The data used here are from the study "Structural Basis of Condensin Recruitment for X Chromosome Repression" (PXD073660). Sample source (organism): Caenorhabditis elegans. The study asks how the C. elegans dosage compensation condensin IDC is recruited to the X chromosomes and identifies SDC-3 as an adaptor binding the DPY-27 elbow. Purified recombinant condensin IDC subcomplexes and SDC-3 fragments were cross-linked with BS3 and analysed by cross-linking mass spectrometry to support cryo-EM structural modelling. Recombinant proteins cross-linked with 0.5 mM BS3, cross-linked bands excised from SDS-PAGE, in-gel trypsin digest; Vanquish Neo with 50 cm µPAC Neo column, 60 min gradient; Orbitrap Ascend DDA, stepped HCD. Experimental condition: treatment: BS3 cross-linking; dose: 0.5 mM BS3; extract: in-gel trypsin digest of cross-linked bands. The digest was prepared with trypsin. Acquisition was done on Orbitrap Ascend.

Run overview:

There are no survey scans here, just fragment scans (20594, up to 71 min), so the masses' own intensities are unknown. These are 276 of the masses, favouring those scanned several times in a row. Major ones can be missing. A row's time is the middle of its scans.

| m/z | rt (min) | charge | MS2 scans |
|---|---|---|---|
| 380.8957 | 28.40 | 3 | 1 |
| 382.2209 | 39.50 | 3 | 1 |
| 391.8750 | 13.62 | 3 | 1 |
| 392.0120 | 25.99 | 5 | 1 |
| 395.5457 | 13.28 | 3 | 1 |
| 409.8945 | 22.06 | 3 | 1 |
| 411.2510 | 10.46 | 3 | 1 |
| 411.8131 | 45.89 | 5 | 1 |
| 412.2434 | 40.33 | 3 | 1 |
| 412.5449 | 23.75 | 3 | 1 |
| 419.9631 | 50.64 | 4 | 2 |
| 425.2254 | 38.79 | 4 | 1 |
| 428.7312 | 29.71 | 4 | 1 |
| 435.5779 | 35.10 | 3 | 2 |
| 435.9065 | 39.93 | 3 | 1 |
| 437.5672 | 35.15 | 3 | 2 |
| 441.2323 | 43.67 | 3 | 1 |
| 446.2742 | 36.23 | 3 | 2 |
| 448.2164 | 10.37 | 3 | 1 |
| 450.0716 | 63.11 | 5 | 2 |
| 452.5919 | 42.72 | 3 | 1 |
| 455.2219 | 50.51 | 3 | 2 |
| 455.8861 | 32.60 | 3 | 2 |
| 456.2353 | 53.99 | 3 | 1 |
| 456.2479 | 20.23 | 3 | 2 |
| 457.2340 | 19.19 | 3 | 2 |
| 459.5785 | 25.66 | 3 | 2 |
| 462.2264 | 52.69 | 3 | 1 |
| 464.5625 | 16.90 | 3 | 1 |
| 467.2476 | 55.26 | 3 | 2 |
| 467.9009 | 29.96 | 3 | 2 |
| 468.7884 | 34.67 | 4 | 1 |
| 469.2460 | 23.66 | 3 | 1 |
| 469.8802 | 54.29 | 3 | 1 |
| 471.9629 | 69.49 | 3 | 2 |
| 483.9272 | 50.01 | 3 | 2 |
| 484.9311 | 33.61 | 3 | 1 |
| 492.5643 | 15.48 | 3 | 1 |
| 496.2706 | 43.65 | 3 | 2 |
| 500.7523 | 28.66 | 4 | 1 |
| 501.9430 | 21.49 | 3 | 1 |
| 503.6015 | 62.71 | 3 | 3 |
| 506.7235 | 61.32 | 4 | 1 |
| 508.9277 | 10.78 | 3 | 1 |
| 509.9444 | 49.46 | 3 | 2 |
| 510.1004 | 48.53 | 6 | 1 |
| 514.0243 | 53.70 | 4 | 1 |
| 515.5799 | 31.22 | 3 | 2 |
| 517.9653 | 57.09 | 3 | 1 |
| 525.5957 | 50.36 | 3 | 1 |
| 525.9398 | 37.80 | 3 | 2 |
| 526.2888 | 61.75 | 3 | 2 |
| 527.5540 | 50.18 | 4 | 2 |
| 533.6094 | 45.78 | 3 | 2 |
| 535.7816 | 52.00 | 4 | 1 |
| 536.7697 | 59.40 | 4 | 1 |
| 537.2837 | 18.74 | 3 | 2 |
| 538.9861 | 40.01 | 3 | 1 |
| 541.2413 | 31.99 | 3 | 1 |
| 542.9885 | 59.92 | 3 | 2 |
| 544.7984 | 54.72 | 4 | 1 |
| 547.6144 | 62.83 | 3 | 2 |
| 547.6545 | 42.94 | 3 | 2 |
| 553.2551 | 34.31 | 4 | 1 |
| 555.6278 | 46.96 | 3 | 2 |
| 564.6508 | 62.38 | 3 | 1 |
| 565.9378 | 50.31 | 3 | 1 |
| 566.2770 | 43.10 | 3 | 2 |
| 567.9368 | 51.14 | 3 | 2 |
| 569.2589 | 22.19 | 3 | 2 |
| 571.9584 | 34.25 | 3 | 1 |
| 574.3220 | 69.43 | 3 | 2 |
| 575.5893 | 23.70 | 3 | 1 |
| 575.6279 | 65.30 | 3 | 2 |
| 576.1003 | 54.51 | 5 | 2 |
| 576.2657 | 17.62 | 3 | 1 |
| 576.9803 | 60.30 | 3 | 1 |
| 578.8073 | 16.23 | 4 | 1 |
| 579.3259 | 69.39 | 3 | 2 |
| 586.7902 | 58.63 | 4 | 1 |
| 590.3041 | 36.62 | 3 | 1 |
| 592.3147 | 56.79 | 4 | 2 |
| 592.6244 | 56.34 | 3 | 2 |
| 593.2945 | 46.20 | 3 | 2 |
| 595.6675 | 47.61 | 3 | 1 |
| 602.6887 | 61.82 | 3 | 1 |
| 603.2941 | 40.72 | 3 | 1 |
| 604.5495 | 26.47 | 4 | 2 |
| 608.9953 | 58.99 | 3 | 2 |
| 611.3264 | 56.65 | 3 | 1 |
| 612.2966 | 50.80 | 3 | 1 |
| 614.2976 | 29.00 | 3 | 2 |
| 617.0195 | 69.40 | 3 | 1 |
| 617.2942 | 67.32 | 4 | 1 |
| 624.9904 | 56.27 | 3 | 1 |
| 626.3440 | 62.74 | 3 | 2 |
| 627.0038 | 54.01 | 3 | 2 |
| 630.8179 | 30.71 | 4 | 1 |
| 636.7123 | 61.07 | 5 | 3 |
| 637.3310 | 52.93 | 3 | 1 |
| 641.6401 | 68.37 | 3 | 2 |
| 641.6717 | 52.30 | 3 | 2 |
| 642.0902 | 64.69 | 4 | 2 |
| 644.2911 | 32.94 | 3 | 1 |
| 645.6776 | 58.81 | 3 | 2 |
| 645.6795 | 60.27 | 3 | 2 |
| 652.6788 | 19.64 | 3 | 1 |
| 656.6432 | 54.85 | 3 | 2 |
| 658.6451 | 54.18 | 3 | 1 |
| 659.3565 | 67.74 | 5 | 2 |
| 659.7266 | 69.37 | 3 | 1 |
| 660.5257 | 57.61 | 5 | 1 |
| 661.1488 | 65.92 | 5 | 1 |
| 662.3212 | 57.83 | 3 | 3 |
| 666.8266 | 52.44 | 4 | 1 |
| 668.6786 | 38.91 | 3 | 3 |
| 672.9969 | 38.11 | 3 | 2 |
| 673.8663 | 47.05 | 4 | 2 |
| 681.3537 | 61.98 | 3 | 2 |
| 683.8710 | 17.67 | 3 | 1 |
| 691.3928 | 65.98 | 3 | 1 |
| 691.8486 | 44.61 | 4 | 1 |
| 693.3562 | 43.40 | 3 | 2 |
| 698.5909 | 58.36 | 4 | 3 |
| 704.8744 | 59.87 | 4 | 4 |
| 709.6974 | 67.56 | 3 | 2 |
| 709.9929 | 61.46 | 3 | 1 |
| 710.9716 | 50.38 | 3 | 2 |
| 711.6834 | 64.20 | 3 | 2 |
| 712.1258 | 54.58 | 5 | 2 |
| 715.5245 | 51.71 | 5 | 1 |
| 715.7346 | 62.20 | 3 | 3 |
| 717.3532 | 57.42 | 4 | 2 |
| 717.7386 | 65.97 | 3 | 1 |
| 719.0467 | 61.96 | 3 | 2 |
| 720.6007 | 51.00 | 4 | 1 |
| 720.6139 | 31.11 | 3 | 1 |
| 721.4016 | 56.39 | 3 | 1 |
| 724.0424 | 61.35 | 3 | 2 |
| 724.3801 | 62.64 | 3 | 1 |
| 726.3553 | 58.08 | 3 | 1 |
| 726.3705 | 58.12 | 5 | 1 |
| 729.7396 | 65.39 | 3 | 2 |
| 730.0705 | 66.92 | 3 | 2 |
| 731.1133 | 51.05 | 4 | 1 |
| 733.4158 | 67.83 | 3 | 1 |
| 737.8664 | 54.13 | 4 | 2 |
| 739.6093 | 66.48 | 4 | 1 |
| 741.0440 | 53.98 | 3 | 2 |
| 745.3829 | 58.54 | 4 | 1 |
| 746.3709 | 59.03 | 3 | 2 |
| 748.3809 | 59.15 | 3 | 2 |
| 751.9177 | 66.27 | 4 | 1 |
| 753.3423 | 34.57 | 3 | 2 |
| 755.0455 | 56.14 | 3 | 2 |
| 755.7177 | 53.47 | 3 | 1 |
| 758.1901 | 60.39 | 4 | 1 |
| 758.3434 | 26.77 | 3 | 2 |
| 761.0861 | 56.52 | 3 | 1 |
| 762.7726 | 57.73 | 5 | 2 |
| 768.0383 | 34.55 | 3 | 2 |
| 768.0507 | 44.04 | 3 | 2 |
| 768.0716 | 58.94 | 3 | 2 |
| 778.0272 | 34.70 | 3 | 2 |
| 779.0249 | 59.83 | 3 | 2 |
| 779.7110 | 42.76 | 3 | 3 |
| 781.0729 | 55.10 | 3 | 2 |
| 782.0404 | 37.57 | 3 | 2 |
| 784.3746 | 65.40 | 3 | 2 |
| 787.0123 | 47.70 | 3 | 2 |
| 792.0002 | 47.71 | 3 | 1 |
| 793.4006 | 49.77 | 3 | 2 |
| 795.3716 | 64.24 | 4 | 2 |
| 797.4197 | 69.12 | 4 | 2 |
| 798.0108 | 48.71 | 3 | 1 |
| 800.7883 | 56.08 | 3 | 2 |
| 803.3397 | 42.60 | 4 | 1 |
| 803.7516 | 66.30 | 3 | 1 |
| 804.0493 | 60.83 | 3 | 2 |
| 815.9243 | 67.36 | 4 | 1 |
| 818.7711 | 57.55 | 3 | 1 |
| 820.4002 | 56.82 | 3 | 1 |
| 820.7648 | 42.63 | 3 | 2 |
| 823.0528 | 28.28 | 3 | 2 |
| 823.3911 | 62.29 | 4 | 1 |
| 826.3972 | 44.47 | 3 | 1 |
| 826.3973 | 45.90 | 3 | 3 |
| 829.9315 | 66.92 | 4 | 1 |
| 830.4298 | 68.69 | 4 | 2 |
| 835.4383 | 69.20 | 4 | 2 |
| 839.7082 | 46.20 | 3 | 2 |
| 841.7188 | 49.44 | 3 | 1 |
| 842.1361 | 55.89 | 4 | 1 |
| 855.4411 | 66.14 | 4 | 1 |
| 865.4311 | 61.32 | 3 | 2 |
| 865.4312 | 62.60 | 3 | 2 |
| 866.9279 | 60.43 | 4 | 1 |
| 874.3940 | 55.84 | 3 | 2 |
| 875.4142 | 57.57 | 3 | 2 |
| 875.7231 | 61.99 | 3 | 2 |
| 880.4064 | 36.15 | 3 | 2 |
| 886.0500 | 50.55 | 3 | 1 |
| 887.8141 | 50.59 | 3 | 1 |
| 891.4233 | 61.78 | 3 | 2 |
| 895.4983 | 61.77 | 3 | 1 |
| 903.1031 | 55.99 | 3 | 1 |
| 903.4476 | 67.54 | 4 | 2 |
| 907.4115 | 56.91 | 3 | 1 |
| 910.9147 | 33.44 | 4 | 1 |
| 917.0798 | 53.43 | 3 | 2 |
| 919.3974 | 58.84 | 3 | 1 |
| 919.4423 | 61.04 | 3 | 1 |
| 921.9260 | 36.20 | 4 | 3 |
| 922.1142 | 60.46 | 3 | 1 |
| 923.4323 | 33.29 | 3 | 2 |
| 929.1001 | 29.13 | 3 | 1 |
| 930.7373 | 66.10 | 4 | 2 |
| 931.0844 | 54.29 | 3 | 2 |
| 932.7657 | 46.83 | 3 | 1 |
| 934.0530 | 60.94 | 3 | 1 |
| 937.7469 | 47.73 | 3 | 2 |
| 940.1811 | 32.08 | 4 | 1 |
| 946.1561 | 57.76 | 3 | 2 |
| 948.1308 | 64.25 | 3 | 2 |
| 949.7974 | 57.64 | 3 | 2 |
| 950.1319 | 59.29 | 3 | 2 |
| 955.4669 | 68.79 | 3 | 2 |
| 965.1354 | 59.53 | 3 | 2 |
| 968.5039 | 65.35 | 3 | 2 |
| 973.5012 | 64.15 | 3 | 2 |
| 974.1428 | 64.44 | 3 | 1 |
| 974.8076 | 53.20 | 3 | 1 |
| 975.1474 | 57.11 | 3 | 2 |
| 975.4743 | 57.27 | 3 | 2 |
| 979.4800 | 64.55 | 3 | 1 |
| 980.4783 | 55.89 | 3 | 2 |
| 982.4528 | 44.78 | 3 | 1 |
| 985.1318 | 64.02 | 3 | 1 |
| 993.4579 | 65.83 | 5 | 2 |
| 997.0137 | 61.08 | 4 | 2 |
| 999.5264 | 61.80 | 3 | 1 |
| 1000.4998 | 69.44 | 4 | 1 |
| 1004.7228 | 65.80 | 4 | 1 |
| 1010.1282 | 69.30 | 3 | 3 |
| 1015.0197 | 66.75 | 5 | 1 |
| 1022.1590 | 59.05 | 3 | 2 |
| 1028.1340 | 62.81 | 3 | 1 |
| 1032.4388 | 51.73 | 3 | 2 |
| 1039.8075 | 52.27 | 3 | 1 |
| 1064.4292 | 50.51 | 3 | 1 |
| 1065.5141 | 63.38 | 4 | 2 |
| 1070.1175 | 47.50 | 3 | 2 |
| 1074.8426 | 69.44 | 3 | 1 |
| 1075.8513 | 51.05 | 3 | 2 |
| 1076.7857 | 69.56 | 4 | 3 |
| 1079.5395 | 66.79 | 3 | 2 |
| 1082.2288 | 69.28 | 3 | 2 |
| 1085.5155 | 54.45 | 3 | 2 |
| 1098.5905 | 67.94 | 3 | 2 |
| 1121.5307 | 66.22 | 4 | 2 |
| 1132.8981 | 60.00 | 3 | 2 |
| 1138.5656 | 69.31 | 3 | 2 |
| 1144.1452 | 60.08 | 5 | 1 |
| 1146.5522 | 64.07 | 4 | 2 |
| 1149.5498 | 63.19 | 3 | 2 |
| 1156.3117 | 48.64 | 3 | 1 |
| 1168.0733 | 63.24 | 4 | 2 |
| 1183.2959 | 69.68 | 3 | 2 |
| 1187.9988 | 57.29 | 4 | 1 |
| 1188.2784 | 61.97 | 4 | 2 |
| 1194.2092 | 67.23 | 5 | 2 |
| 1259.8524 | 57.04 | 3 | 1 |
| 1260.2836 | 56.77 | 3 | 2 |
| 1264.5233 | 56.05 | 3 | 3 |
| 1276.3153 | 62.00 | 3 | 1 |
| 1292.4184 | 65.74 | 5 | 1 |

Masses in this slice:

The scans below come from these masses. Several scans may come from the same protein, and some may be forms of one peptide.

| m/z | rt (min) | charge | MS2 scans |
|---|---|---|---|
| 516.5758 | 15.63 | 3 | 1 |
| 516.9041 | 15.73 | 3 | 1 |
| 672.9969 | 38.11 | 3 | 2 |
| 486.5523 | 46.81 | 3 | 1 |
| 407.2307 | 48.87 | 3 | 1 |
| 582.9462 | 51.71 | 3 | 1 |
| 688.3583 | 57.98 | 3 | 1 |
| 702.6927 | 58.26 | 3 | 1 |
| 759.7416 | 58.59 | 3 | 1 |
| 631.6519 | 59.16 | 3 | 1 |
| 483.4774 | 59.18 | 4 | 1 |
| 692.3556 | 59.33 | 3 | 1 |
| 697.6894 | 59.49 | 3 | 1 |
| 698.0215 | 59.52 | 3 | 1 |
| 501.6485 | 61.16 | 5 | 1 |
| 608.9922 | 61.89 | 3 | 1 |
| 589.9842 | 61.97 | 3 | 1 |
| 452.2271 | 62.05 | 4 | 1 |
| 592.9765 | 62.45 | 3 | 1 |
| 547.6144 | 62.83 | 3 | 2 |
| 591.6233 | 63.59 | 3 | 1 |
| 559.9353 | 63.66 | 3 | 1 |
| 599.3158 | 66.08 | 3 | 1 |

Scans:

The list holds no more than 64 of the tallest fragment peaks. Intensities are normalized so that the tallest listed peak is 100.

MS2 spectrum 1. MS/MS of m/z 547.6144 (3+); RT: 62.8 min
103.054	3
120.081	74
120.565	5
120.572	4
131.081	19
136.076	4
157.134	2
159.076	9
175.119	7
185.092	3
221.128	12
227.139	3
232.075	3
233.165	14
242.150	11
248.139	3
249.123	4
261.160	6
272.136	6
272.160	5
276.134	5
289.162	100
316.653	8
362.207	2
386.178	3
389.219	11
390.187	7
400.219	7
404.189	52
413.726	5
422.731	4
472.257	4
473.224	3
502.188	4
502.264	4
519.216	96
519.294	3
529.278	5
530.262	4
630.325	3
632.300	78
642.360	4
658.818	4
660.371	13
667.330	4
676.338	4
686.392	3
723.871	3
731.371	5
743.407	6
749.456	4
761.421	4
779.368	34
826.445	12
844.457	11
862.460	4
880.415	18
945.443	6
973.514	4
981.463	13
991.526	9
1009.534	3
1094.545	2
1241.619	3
Fragment annotation: {"175.119": "y1+ +R", "289.162": "y2+ +N", "404.189": "y3+ +N(deam)", "519.216": "y4+ +D", "632.300": "y5+ +L", "316.653": "y5++", "779.368": "y6+ +F", "390.187": "y6++", "880.415": "y7+ +T", "981.463": "y8+ +T", "1094.545": "y9+ +L", "1241.619": "y10+ +F", "159.076": "b2+ +SA", "272.160": "b3+ +I", "400.219": "b4+ +Q", "660.371": "b6+ +FL", "761.421": "b7+ +T", "862.460": "b8+ +T", "1009.534": "b9+ +F", "272.136": "y2-NH3+", "386.178": "y3-H2O+", "502.188": "y4-NH3+", "676.338": "y11-H2O++", "529.278": "b5-H2O+", "530.262": "b5-NH3+", "642.360": "b6-H2O+", "743.407": "b7-H2O+", "844.457": "b8-H2O+", "991.526": "b9-H2O+", "131.081": "a2+", "221.128": "internal TF-CO", "233.165": "internal FL-CO", "242.150": "internal IQ", "248.139": "internal QF-CO", "249.123": "internal TF", "261.160": "internal FL", "276.134": "internal QF", "362.207": "internal FLT", "389.219": "internal IQF", "120.081": "Imm-F"}
Leading candidate: SAIQFLTTFLDN(deam)NR
Probability: 0.99

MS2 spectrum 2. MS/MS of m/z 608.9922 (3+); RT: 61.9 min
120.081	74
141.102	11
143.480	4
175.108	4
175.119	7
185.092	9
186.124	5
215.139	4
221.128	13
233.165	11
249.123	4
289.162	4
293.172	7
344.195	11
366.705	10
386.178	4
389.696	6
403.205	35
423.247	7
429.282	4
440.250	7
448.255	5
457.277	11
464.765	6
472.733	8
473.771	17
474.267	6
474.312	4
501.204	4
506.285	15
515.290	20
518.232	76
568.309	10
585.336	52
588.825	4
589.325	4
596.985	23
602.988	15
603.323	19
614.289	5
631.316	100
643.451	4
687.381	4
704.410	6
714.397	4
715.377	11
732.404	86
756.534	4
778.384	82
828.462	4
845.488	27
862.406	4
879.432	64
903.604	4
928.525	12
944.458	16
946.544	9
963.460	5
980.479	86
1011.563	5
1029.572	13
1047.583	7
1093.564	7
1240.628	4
Fragment annotation: {"175.119": "y1+ +R", "289.162": "y2+ +N", "403.205": "y3+ +N", "518.232": "y4+ +D", "631.316": "y5+ +L", "778.384": "y6+ +F", "389.696": "y6++", "879.432": "y7+ +T", "980.479": "y8+ +T", "1093.564": "y9+ +L", "1240.628": "y10+ +F", "344.195": "b3+ +K(cam)SA", "457.277": "b4+ +I", "585.336": "b5+ +Q", "293.172": "b5++", "732.404": "b6+ +F", "366.705": "b6++", "845.488": "b7+ +L", "423.247": "b7++", "946.544": "b8+ +T", "473.771": "b8++", "1047.583": "b9+ +T", "386.178": "y3-NH3+", "501.204": "y4-NH3+", "614.289": "y5-NH3+", "862.406": "y7-NH3+", "963.460": "y8-NH3+", "440.250": "b4-NH3+", "568.309": "b5-NH3+", "714.397": "b6-H2O+", "715.377": "b6-NH3+", "828.462": "b7-NH3+", "928.525": "b8-H2O+", "464.765": "b8-H2O++", "1029.572": "b9-H2O+", "515.290": "b9-H2O++", "588.825": "b10-H2O++", "429.282": "a4+", "704.410": "a6+", "602.988": "precursor-H2O+++", "215.139": "internal LT", "221.128": "internal TF-CO", "249.123": "internal TF", "120.081": "Imm-F", "589.325": "b10-H2O++ M+1", "603.323": "precursor-H2O+++ M+1"}
Leading candidate: K(cam)SAIQFLTTFLDNNR
Probability: 0.65
Other candidates: (cam)-KSAIQFLTTFLDNNR (confidence 0.25)
Positional isomers that this scan does not fully resolve.

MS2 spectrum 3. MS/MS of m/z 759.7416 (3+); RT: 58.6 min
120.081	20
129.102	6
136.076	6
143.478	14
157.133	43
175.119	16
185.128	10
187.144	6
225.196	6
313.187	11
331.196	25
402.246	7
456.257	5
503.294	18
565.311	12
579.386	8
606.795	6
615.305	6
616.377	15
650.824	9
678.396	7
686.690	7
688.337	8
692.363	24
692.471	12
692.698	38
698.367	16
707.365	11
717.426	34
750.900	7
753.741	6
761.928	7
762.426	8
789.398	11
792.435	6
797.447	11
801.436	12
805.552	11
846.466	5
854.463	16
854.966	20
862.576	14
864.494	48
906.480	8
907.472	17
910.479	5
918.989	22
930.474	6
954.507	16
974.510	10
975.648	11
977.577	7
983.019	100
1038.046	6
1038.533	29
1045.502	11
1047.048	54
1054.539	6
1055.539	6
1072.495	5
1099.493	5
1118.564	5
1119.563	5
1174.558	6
Fragment annotation: {"175.119": "y1+ +R", "402.246": "y4+ +AGV", "503.294": "y5+ +T", "616.377": "y6+ +L", "717.426": "y7+ +T", "864.494": "y8+ +F", "977.577": "y9+ +L", "761.928": "y13++", "797.447": "y14++ +A", "854.463": "y15++ +N", "918.989": "y16++ +E", "954.507": "y17++ +A", "983.019": "y18++ +G", "1047.048": "y19++ +Q", "698.367": "y19+++", "185.128": "b2+ +AI", "313.187": "b3+ +Q", "650.824": "b12++", "707.365": "b13++ +L", "910.479": "y16-NH3++", "974.510": "y18-NH3++", "1038.046": "y19-H2O++", "1038.533": "y19-NH3++", "157.133": "a2+", "753.741": "precursor-H2O+++", "120.081": "Imm-F", "762.426": "y13++ M+1", "854.966": "y15++ M+1"}
Leading candidate: AIQGAENAFRQNLFTLTAGVR
Probability: 0.99

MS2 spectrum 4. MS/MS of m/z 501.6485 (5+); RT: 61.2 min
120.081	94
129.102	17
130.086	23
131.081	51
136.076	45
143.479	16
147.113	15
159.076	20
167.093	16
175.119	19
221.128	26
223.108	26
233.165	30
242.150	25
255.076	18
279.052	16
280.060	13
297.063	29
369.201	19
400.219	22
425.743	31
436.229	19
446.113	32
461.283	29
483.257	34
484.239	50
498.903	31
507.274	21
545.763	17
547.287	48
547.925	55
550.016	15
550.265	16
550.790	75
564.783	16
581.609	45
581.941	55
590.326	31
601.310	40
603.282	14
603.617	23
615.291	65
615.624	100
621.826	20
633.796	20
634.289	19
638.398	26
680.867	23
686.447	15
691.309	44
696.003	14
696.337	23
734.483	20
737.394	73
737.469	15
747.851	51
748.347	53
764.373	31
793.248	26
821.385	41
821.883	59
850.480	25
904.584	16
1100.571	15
Fragment annotation: {"175.119": "y1+ +R", "436.229": "y3+ +FN", "633.796": "y10++", "691.309": "y11++ +D", "747.851": "y12++ +L", "498.903": "y12+++", "821.385": "y13++ +F", "547.925": "y13+++", "581.609": "y14+++ +T", "615.291": "y15+++ +T", "159.076": "b2+ +SA", "400.219": "b4+ +IQ", "547.287": "b5+ +F", "131.081": "a2+", "120.081": "Imm-F", "581.941": "y14+++ M+1", "615.624": "y15+++ M+1", "748.347": "y12++ M+1", "821.883": "y13++ M+1"}
Leading candidate: SAIQFLTTFLDNNRHGHDFNR as its M+1 isotope
Probability: 0.70
Other candidates: another sequence or form (confidence 0.30)

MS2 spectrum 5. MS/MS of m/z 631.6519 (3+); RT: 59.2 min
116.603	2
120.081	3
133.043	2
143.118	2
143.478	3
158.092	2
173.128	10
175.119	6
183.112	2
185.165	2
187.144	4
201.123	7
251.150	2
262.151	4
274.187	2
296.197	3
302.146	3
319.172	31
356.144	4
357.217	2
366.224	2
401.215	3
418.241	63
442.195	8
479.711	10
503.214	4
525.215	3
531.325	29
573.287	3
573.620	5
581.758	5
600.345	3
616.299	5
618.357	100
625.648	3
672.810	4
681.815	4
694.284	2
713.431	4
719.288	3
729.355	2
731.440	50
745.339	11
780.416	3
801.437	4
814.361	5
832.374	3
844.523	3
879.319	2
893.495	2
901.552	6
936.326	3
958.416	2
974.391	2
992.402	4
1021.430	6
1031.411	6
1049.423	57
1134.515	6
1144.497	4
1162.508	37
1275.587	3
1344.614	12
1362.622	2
Fragment annotation: {"175.119": "y1+ +R", "262.151": "y2+ +S", "319.172": "y3+ +G", "418.241": "y4+ +V", "531.325": "y5+ +I", "618.357": "y6+ +S", "731.440": "y7+ +L", "366.224": "y7++", "844.523": "y8+ +L", "901.552": "y9+ +G", "616.299": "b5+", "745.339": "b6+ +E", "832.374": "b7+ +S", "992.402": "b8+ +C(cam)", "1049.423": "b9+ +G", "1162.508": "b10+ +L", "1275.587": "b11+ +L", "1362.622": "b12+ +S", "158.092": "y1-NH3+", "302.146": "y3-NH3+", "401.215": "y4-NH3+", "600.345": "y6-H2O+", "713.431": "y7-H2O+", "357.217": "y7-H2O++", "814.361": "b7-H2O+", "974.391": "b8-H2O+", "1031.411": "b9-H2O+", "1144.497": "b10-H2O+", "1344.614": "b12-H2O+", "1021.430": "a9+", "1134.515": "a10+", "625.648": "precursor-H2O+++", "173.128": "internal LS-CO", "183.112": "internal LS-H2O", "201.123": "internal LS", "356.144": "internal PEE", "503.214": "internal PEEF", "719.288": "internal PEEFES", "120.081": "Imm-F", "133.043": "Imm-C(cam)"}
Leading candidate: IPEEFESC(cam)GLLSIVGSR
Probability: 0.98

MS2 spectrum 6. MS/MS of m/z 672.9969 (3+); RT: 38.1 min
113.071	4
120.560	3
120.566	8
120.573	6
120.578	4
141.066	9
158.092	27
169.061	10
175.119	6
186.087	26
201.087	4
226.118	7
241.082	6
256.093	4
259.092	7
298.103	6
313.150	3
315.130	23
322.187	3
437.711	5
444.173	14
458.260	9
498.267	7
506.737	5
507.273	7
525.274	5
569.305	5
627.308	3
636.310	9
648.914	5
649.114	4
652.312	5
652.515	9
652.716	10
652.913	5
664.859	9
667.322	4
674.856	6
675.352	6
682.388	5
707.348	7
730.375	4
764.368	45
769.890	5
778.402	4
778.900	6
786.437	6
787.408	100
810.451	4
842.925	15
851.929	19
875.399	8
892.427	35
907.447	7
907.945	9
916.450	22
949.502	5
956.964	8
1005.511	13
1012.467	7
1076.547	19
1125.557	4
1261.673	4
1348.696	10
Fragment annotation: {"175.119": "y1+ +R", "322.187": "y2+ +F", "636.310": "y5+ +ENA", "707.348": "y6+ +A", "764.368": "y7+ +G", "892.427": "y8+ +Q", "1005.511": "y9+ +I", "1076.547": "y10+ +A", "1261.673": "y11+ +K(cam)", "1348.696": "y12+ +S", "674.856": "y12++", "787.408": "y14++ +PQ", "851.929": "y15++ +E", "916.450": "y16++ +E", "186.087": "b2+ +NA", "315.130": "b3+ +E", "444.173": "b4+ +E", "1012.467": "b9+", "506.737": "b9++", "1125.557": "b10+ +I", "627.308": "b11++ +Q", "875.399": "y8-NH3+", "437.711": "y8-H2O++", "730.375": "y13-NH3++", "778.402": "y14-H2O++", "778.900": "y14-NH3++", "842.925": "y15-H2O++", "907.447": "y16-H2O++", "907.945": "y16-NH3++", "169.061": "b2-NH3+", "298.103": "b3-NH3+", "158.092": "a2+", "667.322": "precursor-NH3+++", "201.087": "internal AE", "226.118": "internal PQ", "241.082": "internal EE-H2O", "259.092": "internal EE", "313.150": "internal PQS", "498.267": "internal PQSK(cam)", "569.305": "internal PQSK(cam)A", "682.388": "internal PQSK(cam)AI", "675.352": "y12++ M+1"}
Leading candidate: NAEEPQSK(cam)AIQGAENAFR
Probability: 0.90

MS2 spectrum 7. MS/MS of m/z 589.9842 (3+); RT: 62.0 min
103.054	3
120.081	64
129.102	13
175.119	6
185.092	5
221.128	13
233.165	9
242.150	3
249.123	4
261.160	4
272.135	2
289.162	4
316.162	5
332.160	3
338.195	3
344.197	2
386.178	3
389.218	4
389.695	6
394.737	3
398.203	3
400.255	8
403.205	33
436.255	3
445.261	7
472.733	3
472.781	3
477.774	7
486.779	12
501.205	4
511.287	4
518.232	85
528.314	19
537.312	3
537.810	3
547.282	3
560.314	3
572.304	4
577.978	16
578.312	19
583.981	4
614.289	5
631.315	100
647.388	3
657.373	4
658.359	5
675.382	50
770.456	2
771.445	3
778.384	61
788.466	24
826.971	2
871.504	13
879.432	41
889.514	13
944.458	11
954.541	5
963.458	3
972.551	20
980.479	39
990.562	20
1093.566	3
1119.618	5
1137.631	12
Fragment annotation: {"175.119": "y1+ +R", "289.162": "y2+ +N", "403.205": "y3+ +N", "518.232": "y4+ +D", "631.315": "y5+ +L", "316.162": "y5++", "778.384": "y6+ +F", "389.695": "y6++", "879.432": "y7+ +T", "980.479": "y8+ +T", "1093.566": "y9+ +L", "547.282": "y9++", "400.255": "b4+", "528.314": "b5+ +Q", "675.382": "b6+ +F", "338.195": "b6++", "788.466": "b7+ +L", "394.737": "b7++", "889.514": "b8+ +T", "445.261": "b8++", "990.562": "b9+ +T", "1137.631": "b10+ +F", "272.135": "y2-NH3+", "386.178": "y3-NH3+", "501.205": "y4-NH3+", "614.289": "y5-NH3+", "963.458": "y8-NH3+", "511.287": "b5-NH3+", "657.373": "b6-H2O+", "658.359": "b6-NH3+", "770.456": "b7-H2O+", "771.445": "b7-NH3+", "871.504": "b8-H2O+", "436.255": "b8-H2O++", "972.551": "b9-H2O+", "486.779": "b9-H2O++", "1119.618": "b10-H2O+", "560.314": "b10-H2O++", "647.388": "a6+", "583.981": "precursor-H2O+++", "221.128": "internal TF-CO", "233.165": "internal FL-CO", "242.150": "internal IQ", "249.123": "internal TF", "261.160": "internal FL", "389.218": "internal IQF", "120.081": "Imm-F"}
Leading candidate: KSAIQFLTTFLDNNR
Probability: 0.99

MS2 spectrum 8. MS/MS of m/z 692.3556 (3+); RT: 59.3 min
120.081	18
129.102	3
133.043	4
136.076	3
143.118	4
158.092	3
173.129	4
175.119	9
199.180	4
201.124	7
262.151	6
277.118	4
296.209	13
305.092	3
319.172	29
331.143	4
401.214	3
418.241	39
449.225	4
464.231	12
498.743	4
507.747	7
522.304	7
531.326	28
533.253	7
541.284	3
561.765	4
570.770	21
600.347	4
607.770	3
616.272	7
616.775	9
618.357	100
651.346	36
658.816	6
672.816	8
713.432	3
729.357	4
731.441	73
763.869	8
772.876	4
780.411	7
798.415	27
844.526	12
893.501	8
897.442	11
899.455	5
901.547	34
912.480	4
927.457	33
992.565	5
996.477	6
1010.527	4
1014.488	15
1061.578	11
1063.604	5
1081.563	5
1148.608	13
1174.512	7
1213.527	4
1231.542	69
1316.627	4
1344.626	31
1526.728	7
Relative to scan 5, this peptide measures about 182.11 Da heavier. Recurring here: that scan's y2+, y3+, y4+, y5+, y6+, y7+, y8+ and y9+. Shifted by that mass: that scan's b5+ to 798.415 (b6+ here), b6+ to 927.457 (b7+ here), b7+ to 1014.488 (b8+ here), b8+ to 1174.512 (b9+ here), b9+ to 1231.542 (b10+ here).
Fragment annotation: {"175.119": "y1+ +R", "262.151": "y2+ +S", "319.172": "y3+ +G", "418.241": "y4+ +V", "531.326": "y5+ +I", "618.357": "y6+ +S", "731.441": "y7+ +L", "844.526": "y8+ +L", "901.547": "y9+ +G", "1061.578": "y10+ +C(cam)", "1148.608": "y11+ +S", "296.209": "b2+ +(+26)-RI", "522.304": "b4+ +PE", "651.346": "b5+ +E", "798.415": "b6+ +F", "927.457": "b7+ +E", "464.231": "b7++", "1014.488": "b8+ +S", "507.747": "b8++", "1174.512": "b9+ +C(cam)", "1231.542": "b10+ +G", "616.272": "b10++", "1344.626": "b11+ +L", "672.816": "b11++", "729.357": "b12++ +L", "772.876": "b13++ +S", "158.092": "y1-NH3+", "401.214": "y4-NH3+", "600.347": "y6-H2O+", "713.432": "y7-H2O+", "780.411": "b6-H2O+", "996.477": "b8-H2O+", "498.743": "b8-H2O++", "1213.527": "b10-H2O+", "1526.728": "b13-H2O+", "763.869": "b13-H2O++", "1316.627": "a11+", "173.129": "internal LS-CO", "201.124": "internal LS", "277.118": "internal EF", "305.092": "internal SC(cam)G", "331.143": "internal C(cam)GL", "120.081": "Imm-F", "133.043": "Imm-C(cam)", "616.775": "b10++ M+1"}
Leading candidate: (+26)-RIPEEFESC(cam)GLLSIVGSR
Probability: 0.60
Other candidates: another sequence or form (confidence 0.40)

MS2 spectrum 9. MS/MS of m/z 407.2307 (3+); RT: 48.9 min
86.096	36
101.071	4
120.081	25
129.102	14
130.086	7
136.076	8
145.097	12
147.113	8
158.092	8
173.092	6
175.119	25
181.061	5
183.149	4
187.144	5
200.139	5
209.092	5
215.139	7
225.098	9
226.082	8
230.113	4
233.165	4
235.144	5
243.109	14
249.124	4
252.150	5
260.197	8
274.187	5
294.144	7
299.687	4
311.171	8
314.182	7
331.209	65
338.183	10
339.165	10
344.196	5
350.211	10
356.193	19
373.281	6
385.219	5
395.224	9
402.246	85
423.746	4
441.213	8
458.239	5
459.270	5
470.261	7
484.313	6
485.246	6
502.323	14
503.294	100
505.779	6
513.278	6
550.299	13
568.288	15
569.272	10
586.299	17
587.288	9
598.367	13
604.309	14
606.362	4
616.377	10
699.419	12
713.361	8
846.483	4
Compared with scan 3, the neutral mass is about 1057.53 Da lighter. The peaks in common include that scan's y1+, y4+, y5+ and y6+.
Fragment annotation: {"175.119": "y1+ +R", "274.187": "y2+ +V", "331.209": "y3+ +G", "402.246": "y4+ +A", "503.294": "y5+ +T", "252.150": "y5++", "616.377": "y6+ +L", "243.109": "b2+ +QN", "356.193": "b3+ +L", "604.309": "b5+ +FT", "158.092": "y1-NH3+", "314.182": "y3-NH3+", "385.219": "y4-NH3+", "598.367": "y6-H2O+", "299.687": "y6-H2O++", "699.419": "y7-H2O+", "350.211": "y7-H2O++", "846.483": "y8-H2O+", "423.746": "y8-H2O++", "225.098": "b2-H2O+", "226.082": "b2-NH3+", "338.183": "b3-H2O+", "339.165": "b3-NH3+", "485.246": "b4-H2O+", "586.299": "b5-H2O+", "587.288": "b5-NH3+", "101.071": "a1+", "145.097": "internal TA-CO", "173.092": "internal TA", "187.144": "internal TL-CO", "215.139": "internal TL", "230.113": "internal TAG", "249.124": "internal FT", "86.096": "Imm-L/I", "120.081": "Imm-F"}
Leading candidate: QNLFTLTAGVR
Probability: 0.99

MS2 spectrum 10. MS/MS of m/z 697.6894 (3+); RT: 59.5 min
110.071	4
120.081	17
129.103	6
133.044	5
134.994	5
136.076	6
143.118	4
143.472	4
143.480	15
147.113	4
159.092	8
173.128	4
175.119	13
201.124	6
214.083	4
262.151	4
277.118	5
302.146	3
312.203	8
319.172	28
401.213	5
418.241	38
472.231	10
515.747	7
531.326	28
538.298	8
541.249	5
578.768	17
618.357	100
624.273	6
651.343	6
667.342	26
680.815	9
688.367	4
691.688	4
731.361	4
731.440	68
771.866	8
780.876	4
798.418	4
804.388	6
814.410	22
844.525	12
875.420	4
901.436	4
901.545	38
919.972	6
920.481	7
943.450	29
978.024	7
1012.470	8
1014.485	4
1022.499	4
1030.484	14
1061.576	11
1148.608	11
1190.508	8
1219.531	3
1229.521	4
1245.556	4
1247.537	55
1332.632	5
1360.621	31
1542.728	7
Relative to scan 5, this peptide measures about 198.11 Da heavier. The peaks in common include that scan's y2+, y3+, y4+, y5+, y6+, y7+, y8+ and y9+. Shifted by that mass: that scan's b5+ to 814.410 (b6+ here), b6+ to 943.450 (b7+ here), b7+ to 1030.484 (b8+ here), b8+ to 1190.508 (b9+ here), b9+ to 1247.537 (b10+ here).
Fragment annotation: {"175.119": "y1+ +R", "262.151": "y2+ +S", "319.172": "y3+ +G", "418.241": "y4+ +V", "531.326": "y5+ +I", "618.357": "y6+ +S", "731.440": "y7+ +L", "844.525": "y8+ +L", "901.545": "y9+ +G", "1061.576": "y10+ +C(cam)", "1148.608": "y11+ +S", "312.203": "b2+ +(ac)-RI", "538.298": "b4+ +PE", "667.342": "b5+ +E", "814.410": "b6+ +F", "943.450": "b7+ +E", "472.231": "b7++", "1030.484": "b8+ +S", "515.747": "b8++", "1190.508": "b9+ +C(cam)", "1247.537": "b10+ +G", "624.273": "b10++", "1360.621": "b11+ +L", "680.815": "b11++", "780.876": "b13++ +LS", "302.146": "y3-NH3+", "401.213": "y4-NH3+", "1012.470": "b8-H2O+", "1229.521": "b10-H2O+", "1542.728": "b13-H2O+", "771.866": "b13-H2O++", "1332.632": "a11+", "691.688": "precursor-H2O+++", "173.128": "internal LS-CO", "201.124": "internal LS", "277.118": "internal EF", "120.081": "Imm-F", "133.044": "Imm-C(cam)"}
Leading candidate: (ac)-RIPEEFESC(cam)GLLSIVGSR
Probability: 0.50
Other candidates: another sequence or form (confidence 0.50)

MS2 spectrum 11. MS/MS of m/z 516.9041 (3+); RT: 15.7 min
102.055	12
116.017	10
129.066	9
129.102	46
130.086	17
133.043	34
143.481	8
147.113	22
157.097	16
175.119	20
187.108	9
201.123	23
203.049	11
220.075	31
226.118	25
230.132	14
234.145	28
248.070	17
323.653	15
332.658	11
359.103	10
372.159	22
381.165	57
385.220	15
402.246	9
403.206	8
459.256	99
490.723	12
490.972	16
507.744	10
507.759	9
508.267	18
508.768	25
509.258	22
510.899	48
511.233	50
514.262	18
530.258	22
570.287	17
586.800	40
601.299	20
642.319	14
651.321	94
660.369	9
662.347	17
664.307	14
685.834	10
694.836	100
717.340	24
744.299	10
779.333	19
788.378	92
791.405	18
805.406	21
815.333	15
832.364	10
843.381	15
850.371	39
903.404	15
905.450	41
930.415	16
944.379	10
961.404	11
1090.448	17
Fragment annotation: {"147.113": "y1+ +K", "234.145": "y2+ +S", "459.256": "y4+ +PQ", "230.132": "y4++", "717.340": "y6+ +EE", "788.378": "y7+ +A", "903.404": "y8+ +N(deam)", "530.258": "y9++ +R", "586.800": "y10++ +L", "651.321": "y11++ +E", "694.836": "y12++ +S", "248.070": "b2+ +C(cam)S", "323.653": "b5++ +ELR", "381.165": "b6++ +N(deam)", "832.364": "b7+ +A", "961.404": "b8+ +E", "1090.448": "b9+ +E", "129.102": "y1-H2O+", "130.086": "y1-NH3+", "570.287": "y5-H2O+", "642.319": "y11-H2O++", "685.834": "y12-H2O++", "359.103": "b3-H2O+", "744.299": "b6-NH3+", "372.159": "b6-H2O++", "815.333": "b7-NH3+", "944.379": "b8-NH3+", "133.043": "a1+", "220.075": "a2+", "510.899": "precursor-H2O+++", "511.233": "precursor-NH3+++", "226.118": "internal PQ", "385.220": "internal LRN(deam)", "514.262": "internal ELRN(deam)", "102.055": "Imm-E"}
Leading candidate: C(cam)SELRN(deam)AEEPQSK
Probability: 0.99

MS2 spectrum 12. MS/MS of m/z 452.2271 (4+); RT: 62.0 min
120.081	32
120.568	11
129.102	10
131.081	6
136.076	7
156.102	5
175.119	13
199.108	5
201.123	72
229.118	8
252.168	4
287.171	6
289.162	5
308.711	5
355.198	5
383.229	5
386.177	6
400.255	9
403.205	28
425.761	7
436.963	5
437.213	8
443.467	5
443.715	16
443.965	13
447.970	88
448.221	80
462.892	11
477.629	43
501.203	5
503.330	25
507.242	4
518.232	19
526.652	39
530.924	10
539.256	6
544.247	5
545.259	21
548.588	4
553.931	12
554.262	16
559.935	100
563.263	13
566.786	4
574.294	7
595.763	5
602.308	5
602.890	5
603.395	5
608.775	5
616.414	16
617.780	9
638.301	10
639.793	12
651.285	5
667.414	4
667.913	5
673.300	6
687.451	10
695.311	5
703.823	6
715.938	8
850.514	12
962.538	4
Fragment annotation: {"175.119": "y1+ +R", "289.162": "y2+ +N", "403.205": "y3+ +N", "639.793": "y10++", "703.823": "y11++ +Q", "287.171": "b3+ +KSA", "400.255": "b4+ +I", "386.177": "y3-NH3+", "501.203": "y8-NH3++", "695.311": "y11-NH3++", "199.108": "b2-NH3+", "383.229": "b4-NH3+", "447.970": "precursor-NH3++++", "120.081": "Imm-F", "448.221": "precursor-NH3++++ M+1"}
Leading candidate: KSAIQFLTTFLDNNR with a calcium ion in place of two protons (+37.947 Da) (unlocalised)
Probability: 0.40
Other candidates: another sequence or form (confidence 0.60)

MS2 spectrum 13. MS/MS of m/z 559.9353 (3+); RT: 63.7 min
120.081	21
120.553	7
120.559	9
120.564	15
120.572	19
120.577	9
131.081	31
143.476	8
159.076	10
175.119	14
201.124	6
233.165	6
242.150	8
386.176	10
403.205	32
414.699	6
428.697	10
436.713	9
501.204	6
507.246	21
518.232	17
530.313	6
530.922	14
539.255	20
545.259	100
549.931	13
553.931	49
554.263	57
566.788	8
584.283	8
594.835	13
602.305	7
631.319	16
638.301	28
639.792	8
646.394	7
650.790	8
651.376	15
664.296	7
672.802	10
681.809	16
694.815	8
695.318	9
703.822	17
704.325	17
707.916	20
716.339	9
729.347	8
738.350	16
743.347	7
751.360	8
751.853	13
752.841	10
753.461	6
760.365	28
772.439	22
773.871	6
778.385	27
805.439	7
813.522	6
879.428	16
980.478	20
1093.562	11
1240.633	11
Fragment annotation: no ion series assigned
Leading candidate: unknown

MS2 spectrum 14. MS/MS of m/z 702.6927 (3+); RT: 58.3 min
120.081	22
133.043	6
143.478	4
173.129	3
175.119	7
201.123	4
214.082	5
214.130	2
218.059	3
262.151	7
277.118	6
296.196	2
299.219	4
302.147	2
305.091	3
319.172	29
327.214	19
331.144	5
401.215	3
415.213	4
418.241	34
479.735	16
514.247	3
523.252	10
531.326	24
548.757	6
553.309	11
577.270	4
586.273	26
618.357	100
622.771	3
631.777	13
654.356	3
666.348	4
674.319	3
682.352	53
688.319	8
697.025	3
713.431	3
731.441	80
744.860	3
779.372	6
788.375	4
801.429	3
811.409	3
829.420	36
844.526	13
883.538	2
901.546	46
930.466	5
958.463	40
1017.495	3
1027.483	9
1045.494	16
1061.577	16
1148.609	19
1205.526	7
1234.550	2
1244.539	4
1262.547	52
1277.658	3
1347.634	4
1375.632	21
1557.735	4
Relative to scan 5, the neutral mass is about 213.12 Da heavier. Shared peaks include that scan's y2+, y3+, y4+, y5+, y6+, y7+, y8+ and y9+. Moved by the same mass: scan 5's b5+ to 829.420 (b6+ here), b6+ to 958.463 (b7+ here), b7+ to 1045.494 (b8+ here), b8+ to 1205.526 (b9+ here), b9+ to 1262.547 (b10+ here).
Fragment annotation: {"175.119": "y1+ +R", "262.151": "y2+ +S", "319.172": "y3+ +G", "418.241": "y4+ +V", "531.326": "y5+ +I", "618.357": "y6+ +S", "731.441": "y7+ +L", "844.526": "y8+ +L", "901.546": "y9+ +G", "1061.577": "y10+ +C(cam)", "1148.609": "y11+ +S", "1277.658": "y12+ +E", "214.130": "b1+ +(cam)-R", "327.214": "b2+ +I", "553.309": "b4+ +PE", "682.352": "b5+ +E", "829.420": "b6+ +F", "415.213": "b6++", "958.463": "b7+ +E", "479.735": "b7++", "1045.494": "b8+ +S", "523.252": "b8++", "1205.526": "b9+ +C(cam)", "1262.547": "b10+ +G", "631.777": "b10++", "1375.632": "b11+ +L", "688.319": "b11++", "744.860": "b12++ +L", "788.375": "b13++ +S", "302.147": "y3-NH3+", "401.215": "y4-NH3+", "713.431": "y7-H2O+", "883.538": "y9-H2O+", "811.409": "b6-H2O+", "1027.483": "b8-H2O+", "514.247": "b8-H2O++", "1244.539": "b10-H2O+", "622.771": "b10-H2O++", "1557.735": "b13-H2O+", "779.372": "b13-H2O++", "299.219": "a2+", "654.356": "a5+", "801.429": "a6+", "930.466": "a7+", "1017.495": "a8+", "1234.550": "a10+", "1347.634": "a11+", "173.129": "internal LS-CO", "201.123": "internal LS", "218.059": "internal C(cam)G", "277.118": "internal EF", "305.091": "internal SC(cam)G", "331.144": "internal C(cam)GL", "120.081": "Imm-F", "133.043": "Imm-C(cam)"}
Leading candidate: (cam)-RIPEEFESC(cam)GLLSIVGSR
Probability: 0.75
Other candidates: another sequence or form (confidence 0.25)

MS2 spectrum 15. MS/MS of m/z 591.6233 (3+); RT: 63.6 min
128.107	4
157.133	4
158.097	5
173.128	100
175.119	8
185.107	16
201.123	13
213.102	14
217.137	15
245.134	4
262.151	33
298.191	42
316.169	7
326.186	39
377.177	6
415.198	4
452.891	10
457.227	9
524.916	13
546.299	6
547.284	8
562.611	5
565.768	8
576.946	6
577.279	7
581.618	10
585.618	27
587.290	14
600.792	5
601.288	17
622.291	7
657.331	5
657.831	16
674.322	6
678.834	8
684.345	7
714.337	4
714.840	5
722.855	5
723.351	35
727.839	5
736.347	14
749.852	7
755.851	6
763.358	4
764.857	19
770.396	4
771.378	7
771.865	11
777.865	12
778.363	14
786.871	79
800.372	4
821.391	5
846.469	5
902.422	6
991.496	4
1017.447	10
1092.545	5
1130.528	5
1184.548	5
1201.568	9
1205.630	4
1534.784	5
Fragment annotation: {"175.119": "y1+ +R", "587.290": "y6+", "674.322": "y7+ +S", "821.391": "y8+ +F", "991.496": "y10+ +GL", "1092.545": "y11+ +T", "1205.630": "y12+ +L", "736.347": "y14++ +D(k)I", "786.871": "y15++ +T", "524.916": "y15+++", "562.611": "y16+++ +I", "201.123": "b2+ +SI", "727.839": "y14-NH3++", "777.865": "y15-H2O++", "778.363": "y15-NH3++", "173.128": "a2+", "585.618": "precursor-H2O+++"}
Leading candidate: SITDILTGLFSPGSGNR with a potassium ion in place of a proton (+37.956 Da) (unlocalised)
Probability: 0.90

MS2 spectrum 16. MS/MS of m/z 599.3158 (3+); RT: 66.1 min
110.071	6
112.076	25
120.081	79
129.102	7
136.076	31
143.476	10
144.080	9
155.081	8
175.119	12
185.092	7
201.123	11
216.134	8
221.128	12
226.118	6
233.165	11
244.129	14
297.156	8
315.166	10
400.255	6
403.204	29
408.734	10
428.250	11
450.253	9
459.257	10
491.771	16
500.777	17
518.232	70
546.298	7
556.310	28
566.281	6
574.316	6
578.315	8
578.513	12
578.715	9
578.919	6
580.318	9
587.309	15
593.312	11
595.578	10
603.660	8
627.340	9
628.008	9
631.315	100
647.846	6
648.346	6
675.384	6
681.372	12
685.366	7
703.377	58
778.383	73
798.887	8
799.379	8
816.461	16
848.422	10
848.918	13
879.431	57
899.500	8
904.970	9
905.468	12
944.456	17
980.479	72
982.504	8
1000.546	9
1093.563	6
Relative to scan 7, the neutral mass is about 27.99 Da heavier. The peaks in common include scan 7's y1+, y3+, y4+, y5+, y6+, y7+, y8+ and y9+. Shifted by that mass, divided by the ion's charge: scan 7's b4+ to 428.250, b5+ to 556.310, b6+ to 703.377, b7+ to 816.461, b7++ to 408.734.
Fragment annotation: {"175.119": "y1+ +R", "403.204": "y3+ +NN", "518.232": "y4+ +D", "631.315": "y5+ +L", "778.383": "y6+ +F", "879.431": "y7+ +T", "980.479": "y8+ +T", "1093.563": "y9+ +L", "244.129": "b2+ +KS(fo)", "315.166": "b3+ +A", "428.250": "b4+ +I", "556.310": "b5+ +Q", "703.377": "b6+ +F", "816.461": "b7+ +L", "408.734": "b7++", "459.257": "b8++ +T", "226.118": "b2-H2O+", "297.156": "b3-H2O+", "685.366": "b6-H2O+", "899.500": "b8-H2O+", "450.253": "b8-H2O++", "1000.546": "b9-H2O+", "500.777": "b9-H2O++", "574.316": "b10-H2O++", "216.134": "a2+", "400.255": "a4+", "675.384": "a6+", "593.312": "precursor-H2O+++", "120.081": "Imm-F"}
Leading candidate: KS(fo)AIQFLTTFLDNNR
Probability: 0.65
Other candidates: K(fo)SAIQFLTTFLDNNR (confidence 0.10); (fo)-KSAIQFLTTFLDNNR (confidence 0.10)
Positional isomers that this scan does not fully resolve.

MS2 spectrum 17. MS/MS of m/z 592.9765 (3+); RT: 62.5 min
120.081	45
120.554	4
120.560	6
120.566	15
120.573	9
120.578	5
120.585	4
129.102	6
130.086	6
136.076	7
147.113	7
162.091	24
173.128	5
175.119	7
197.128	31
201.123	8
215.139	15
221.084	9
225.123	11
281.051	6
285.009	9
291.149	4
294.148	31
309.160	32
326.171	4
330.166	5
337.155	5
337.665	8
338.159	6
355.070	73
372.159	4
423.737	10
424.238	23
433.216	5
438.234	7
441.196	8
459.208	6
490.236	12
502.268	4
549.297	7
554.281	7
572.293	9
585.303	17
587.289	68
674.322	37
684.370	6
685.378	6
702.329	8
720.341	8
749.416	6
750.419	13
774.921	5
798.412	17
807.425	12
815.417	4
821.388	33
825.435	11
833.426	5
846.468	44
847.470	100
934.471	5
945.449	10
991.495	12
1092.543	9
Relative to scan 15, this peptide measures about 4.06 Da heavier. The peaks in common include that scan's y1+, y6+, y7+, y8+, y10+ and y11+.
Fragment annotation: {"175.119": "y1+ +R", "433.216": "y4+ +SGN", "490.236": "y5+ +G", "587.289": "y6+ +P", "294.148": "y6++", "674.322": "y7+ +S", "337.665": "y7++", "821.388": "y8+ +F", "934.471": "y9+ +L", "991.495": "y10+ +G", "1092.543": "y11+ +T", "459.208": "b4+", "572.293": "b5+ +I", "685.378": "b6+ +L", "225.123": "b2-H2O+", "326.171": "b3-H2O+", "441.196": "b4-H2O+", "554.281": "b5-H2O+", "825.435": "b8-H2O+", "215.139": "a2+", "330.166": "internal ITD", "120.081": "Imm-F"}
Leading candidate: (ac)-SITDILTGLFSPGSGNR
Probability: 0.65
Other candidates: another sequence or form (confidence 0.35)

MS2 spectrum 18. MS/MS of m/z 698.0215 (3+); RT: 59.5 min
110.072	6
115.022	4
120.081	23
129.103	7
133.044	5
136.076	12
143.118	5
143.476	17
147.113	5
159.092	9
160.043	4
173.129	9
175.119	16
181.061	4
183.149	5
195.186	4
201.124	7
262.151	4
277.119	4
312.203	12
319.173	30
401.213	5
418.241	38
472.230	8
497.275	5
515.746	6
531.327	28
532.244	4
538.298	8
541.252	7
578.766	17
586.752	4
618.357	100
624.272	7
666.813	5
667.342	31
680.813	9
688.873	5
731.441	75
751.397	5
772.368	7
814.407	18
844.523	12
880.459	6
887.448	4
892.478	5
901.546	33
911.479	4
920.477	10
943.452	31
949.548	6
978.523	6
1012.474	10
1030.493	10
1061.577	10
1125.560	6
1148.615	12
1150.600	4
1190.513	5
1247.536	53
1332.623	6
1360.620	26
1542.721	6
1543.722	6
Against scan 5, the neutral mass is about 199.11 Da heavier. Recurring here: that scan's y2+, y3+, y4+, y5+, y6+, y7+, y8+ and y9+.
Fragment annotation: {"175.119": "y1+ +R", "262.151": "y2+ +S", "319.173": "y3+ +G", "418.241": "y4+ +V", "531.327": "y5+ +I", "618.357": "y6+ +S", "731.441": "y7+ +L", "844.523": "y8+ +L", "901.546": "y9+ +G", "1061.577": "y10+ +C(cam)", "1148.615": "y11+ +S", "887.448": "b15++", "401.213": "y4-NH3+", "1543.722": "b13-H2O+", "772.368": "b13-H2O++", "173.129": "internal LS-CO", "201.124": "internal LS", "277.119": "internal EF", "120.081": "Imm-F", "133.044": "Imm-C(cam)"}
Leading candidate: (carb)-RIPEEFESC(cam)GLLSIVGSR
Probability: 0.75
Other candidates: another sequence or form (confidence 0.25)

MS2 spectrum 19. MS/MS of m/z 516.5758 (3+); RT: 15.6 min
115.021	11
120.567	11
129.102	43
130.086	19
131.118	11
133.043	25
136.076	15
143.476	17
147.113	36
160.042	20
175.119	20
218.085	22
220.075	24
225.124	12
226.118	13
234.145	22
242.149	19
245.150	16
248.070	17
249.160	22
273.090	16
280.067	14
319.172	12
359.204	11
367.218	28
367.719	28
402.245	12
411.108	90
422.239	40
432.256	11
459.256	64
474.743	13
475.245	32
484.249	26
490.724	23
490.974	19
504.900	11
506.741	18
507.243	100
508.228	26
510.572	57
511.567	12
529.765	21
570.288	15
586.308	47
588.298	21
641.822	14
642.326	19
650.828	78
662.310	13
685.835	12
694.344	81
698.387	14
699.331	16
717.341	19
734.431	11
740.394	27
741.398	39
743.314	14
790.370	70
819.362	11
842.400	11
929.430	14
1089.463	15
Against scan 11, this peptide measures about 0.98 Da lighter. The peaks in common include scan 11's b2+, y1+, y2+, y4+ and y6+. Moved by the same mass, divided by the ion's charge: that scan's b9+ to 1089.463, y9++ to 529.765, y10++ to 586.308, y11++ to 650.828, y12++ to 694.344.
Fragment annotation: {"147.113": "y1+ +K", "234.145": "y2+ +S", "459.256": "y4+ +PQ", "588.298": "y5+ +E", "717.341": "y6+ +E", "529.765": "y9++ +RNA", "586.308": "y10++ +L", "650.828": "y11++ +E", "694.344": "y12++ +S", "248.070": "b2+ +C(cam)S", "1089.463": "b9+", "129.102": "y1-H2O+", "130.086": "y1-NH3+", "570.288": "y5-H2O+", "699.331": "y6-H2O+", "641.822": "y11-H2O++", "685.835": "y12-NH3++", "743.314": "b6-NH3+", "133.043": "a1+", "220.075": "a2+", "510.572": "precursor-H2O+++", "642.326": "y11-H2O++ M+1"}
Leading candidate: C(cam)SELRNAEEPQSK
Probability: 0.99

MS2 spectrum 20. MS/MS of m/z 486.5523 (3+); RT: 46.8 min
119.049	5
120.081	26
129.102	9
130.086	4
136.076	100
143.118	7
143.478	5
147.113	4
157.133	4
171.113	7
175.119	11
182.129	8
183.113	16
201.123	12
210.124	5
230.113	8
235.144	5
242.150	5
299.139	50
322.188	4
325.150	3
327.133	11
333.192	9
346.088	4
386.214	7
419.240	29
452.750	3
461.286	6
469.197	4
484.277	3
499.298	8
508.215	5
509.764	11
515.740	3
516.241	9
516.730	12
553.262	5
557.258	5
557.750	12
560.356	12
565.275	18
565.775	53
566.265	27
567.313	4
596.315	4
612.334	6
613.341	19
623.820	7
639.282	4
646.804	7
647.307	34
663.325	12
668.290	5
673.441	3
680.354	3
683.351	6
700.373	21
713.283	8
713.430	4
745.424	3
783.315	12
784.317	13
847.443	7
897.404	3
Fragment annotation: {"175.119": "y1+ +R", "322.188": "y2+ +F", "419.240": "y3+ +P", "210.124": "y3++", "680.354": "y5+ +NF", "516.730": "y8++ +AQE(al)", "566.265": "y9++ +V", "327.133": "b2+ +YY", "663.325": "y5-NH3+", "508.215": "y8-NH3++", "557.258": "y9-H2O++", "557.750": "y9-NH3++", "639.282": "y10-NH3++", "299.139": "a2+", "143.118": "internal VA-CO", "171.113": "internal VA", "120.081": "Imm-F", "136.076": "Imm-Y"}
Leading candidate: YYVAQENFPFR with an aluminium ion in place of three protons (+23.958 Da) (unlocalised)
Probability: 0.90

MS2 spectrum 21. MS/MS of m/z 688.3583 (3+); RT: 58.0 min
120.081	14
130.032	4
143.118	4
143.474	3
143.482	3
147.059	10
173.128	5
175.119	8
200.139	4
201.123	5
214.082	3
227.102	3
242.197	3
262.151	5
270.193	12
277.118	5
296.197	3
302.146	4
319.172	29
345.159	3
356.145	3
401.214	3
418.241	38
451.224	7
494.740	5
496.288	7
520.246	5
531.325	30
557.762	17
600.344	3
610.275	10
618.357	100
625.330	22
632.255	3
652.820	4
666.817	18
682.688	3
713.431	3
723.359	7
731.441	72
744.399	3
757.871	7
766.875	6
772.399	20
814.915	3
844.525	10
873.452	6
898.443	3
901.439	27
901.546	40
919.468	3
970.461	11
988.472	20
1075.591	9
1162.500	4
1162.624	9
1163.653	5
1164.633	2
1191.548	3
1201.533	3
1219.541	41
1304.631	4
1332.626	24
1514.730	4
Against scan 5, the neutral mass is about 170.12 Da heavier. Recurring here: scan 5's y2+, y3+, y4+, y5+, y6+, y7+, y8+ and y9+. Shifted by that mass: scan 5's b9+ to 1219.541 (b10+ here), b10+ to 1332.626 (b11+ here).
Fragment annotation: {"175.119": "y1+ +R", "262.151": "y2+ +S", "319.172": "y3+ +G", "418.241": "y4+ +V", "531.325": "y5+ +I", "618.357": "y6+ +S", "731.441": "y7+ +L", "844.525": "y8+ +L", "901.546": "y9+ +G", "1075.591": "y10+ +C(pam)", "1162.624": "y11+ +S", "270.193": "b2+ +RI", "496.288": "b4+ +PE", "625.330": "b5+ +E", "772.399": "b6+ +F", "901.439": "b7+ +E", "451.224": "b7++", "988.472": "b8+ +S", "494.740": "b8++", "1219.541": "b10+ +C(pam)G", "610.275": "b10++", "1332.626": "b11+ +L", "666.817": "b11++", "723.359": "b12++ +L", "766.875": "b13++ +S", "302.146": "y3-NH3+", "401.214": "y4-NH3+", "600.344": "y6-H2O+", "713.431": "y7-H2O+", "970.461": "b8-H2O+", "1201.533": "b10-H2O+", "1514.730": "b13-H2O+", "757.871": "b13-H2O++", "242.197": "a2+", "744.399": "a6+", "873.452": "a7+", "1191.548": "a10+", "1304.631": "a11+", "682.688": "precursor-NH3+++", "173.128": "internal LS-CO", "201.123": "internal LS", "227.102": "internal PE", "277.118": "internal EF", "345.159": "internal C(pam)GL", "356.145": "internal PEE", "632.255": "internal PEEFE", "120.081": "Imm-F"}
Leading candidate: RIPEEFESC(pam)GLLSIVGSR
Probability: 0.90

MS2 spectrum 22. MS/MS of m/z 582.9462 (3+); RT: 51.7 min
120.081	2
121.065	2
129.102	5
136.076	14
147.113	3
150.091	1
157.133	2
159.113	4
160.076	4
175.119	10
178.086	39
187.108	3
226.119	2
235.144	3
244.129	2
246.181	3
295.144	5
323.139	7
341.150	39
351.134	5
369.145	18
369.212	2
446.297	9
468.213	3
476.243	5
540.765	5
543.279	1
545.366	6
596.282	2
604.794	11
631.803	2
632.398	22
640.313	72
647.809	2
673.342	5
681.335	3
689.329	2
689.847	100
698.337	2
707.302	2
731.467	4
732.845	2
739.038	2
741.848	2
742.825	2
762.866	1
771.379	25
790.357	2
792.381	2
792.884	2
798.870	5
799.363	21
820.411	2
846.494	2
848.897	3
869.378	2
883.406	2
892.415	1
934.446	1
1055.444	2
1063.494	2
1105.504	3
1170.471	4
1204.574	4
Fragment annotation: {"175.119": "y1+ +R", "476.243": "y7++", "540.765": "y8++ +E", "604.794": "y9++ +Q", "640.313": "y10++ +A", "689.847": "y11++ +V", "771.379": "y12++ +Y", "369.145": "b2+ +(ac)-YY", "468.213": "b3+ +V", "673.342": "y5-NH3+", "820.411": "y6-NH3+", "934.446": "y7-NH3+", "1063.494": "y8-NH3+", "596.282": "y9-NH3++", "631.803": "y10-NH3++", "681.335": "y11-NH3++", "762.866": "y12-NH3++", "351.134": "b2-H2O+", "178.086": "a1+", "341.150": "a2+", "120.081": "Imm-F", "136.076": "Imm-Y"}
Leading candidate: (ac)-YYVAQENFPFRDR
Probability: 0.80
Other candidates: another sequence or form (confidence 0.20)

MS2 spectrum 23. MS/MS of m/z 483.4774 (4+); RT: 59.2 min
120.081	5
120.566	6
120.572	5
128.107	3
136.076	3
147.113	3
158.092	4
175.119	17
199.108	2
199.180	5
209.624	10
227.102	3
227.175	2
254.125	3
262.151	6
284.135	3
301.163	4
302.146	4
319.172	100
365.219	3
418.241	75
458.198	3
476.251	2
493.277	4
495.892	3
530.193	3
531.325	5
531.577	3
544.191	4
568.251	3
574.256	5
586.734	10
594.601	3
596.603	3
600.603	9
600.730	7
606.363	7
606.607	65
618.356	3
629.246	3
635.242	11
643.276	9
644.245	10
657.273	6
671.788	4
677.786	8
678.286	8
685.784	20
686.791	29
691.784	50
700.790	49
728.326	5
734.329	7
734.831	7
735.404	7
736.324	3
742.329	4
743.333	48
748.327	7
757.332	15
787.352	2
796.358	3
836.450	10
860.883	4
Relative to scan 5, the neutral mass is about 37.95 Da heavier. Recurring here: that scan's y1+, y2+, y3+, y4+, y5+ and y6+.
Fragment annotation: {"175.119": "y1+ +R", "262.151": "y2+ +S", "319.172": "y3+ +G", "418.241": "y4+ +V", "209.624": "y4++", "531.325": "y5+ +I", "618.356": "y6+ +S", "796.358": "y14++", "860.883": "y15++ +E", "158.092": "y1-NH3+", "301.163": "y3-H2O+", "302.146": "y3-NH3+", "787.352": "y14-H2O++", "120.081": "Imm-F"}
Leading candidate: IPEEFESC(cam)GLLSIVGSR + a calcium ion in place of two protons (+37.947 Da) (site open)
Probability: 0.90

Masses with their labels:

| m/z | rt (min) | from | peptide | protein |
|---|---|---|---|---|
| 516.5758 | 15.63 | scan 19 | C(cam)SELRNAEEPQSK | dpy-28 |
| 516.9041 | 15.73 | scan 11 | C(cam)SELRN(deam)AEEPQSK | dpy-28 |
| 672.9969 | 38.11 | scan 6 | NAEEPQSK(cam)AIQGAENAFR | dpy-28 |
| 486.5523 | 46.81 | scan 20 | YYVAQENFPFR plus an aluminium ion in place of three protons (+23.958 Da), site not determined | dpy-28 |
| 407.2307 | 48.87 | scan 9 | QNLFTLTAGVR | dpy-28 |
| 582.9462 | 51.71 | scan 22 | (ac)-YYVAQENFPFRDR (uncertain) | dpy-28, if the peptide is right |
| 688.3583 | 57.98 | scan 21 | RIPEEFESC(pam)GLLSIVGSR | dpy-28 |
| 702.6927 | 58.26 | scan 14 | (cam)-RIPEEFESC(cam)GLLSIVGSR (uncertain) | dpy-28, if the peptide is right |
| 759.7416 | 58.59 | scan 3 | AIQGAENAFRQNLFTLTAGVR | dpy-28 |
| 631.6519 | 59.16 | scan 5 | IPEEFESC(cam)GLLSIVGSR | dpy-28 |
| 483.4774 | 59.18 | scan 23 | IPEEFESC(cam)GLLSIVGSR plus a calcium ion in place of two protons (+37.947 Da), site not determined | dpy-28 |
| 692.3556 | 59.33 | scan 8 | (+26)-RIPEEFESC(cam)GLLSIVGSR (uncertain) | dpy-28, if the peptide is right |
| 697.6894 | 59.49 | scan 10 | (ac)-RIPEEFESC(cam)GLLSIVGSR (uncertain) | dpy-28, if the peptide is right |
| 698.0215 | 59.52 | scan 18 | (carb)-RIPEEFESC(cam)GLLSIVGSR (uncertain) | dpy-28, if the peptide is right |
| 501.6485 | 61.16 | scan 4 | SAIQFLTTFLDNNRHGHDFNR as its M+1 isotope (uncertain) | dpy-28, if the peptide is right |
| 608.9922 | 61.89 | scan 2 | K(cam)SAIQFLTTFLDNNR (site uncertain) | dpy-28 |
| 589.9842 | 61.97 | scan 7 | KSAIQFLTTFLDNNR | dpy-28 |
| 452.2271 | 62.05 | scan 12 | KSAIQFLTTFLDNNR plus a calcium ion in place of two protons (+37.947 Da), site not determined (only a guess) | dpy-28, if the peptide is right |
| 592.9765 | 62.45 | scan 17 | (ac)-SITDILTGLFSPGSGNR (uncertain) | dpy-28, if the peptide is right |
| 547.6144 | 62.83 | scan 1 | SAIQFLTTFLDN(deam)NR | dpy-28 |
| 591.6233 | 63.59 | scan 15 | SITDILTGLFSPGSGNR, carrying a potassium ion in place of a proton (+37.956 Da) at an undetermined site | dpy-28 |
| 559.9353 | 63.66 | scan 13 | unassigned | - |
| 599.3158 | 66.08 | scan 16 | KS(fo)AIQFLTTFLDNNR (site uncertain) | dpy-28 |

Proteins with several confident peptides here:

- Scans 1, 2, 3, 5, 6, 7, 9, 11, 15, 16, 19, 20, 21 and 23: 10 peptides of Condensin complex subunit 1 (dpy-28, Q9U2M1). These scans cover residues 460-477, 487-501, 519-552, 570-586 and 590-600 of its 1499 residues. Scans 4, 8, 10, 12, 14, 17, 18 and 22 may belong here too.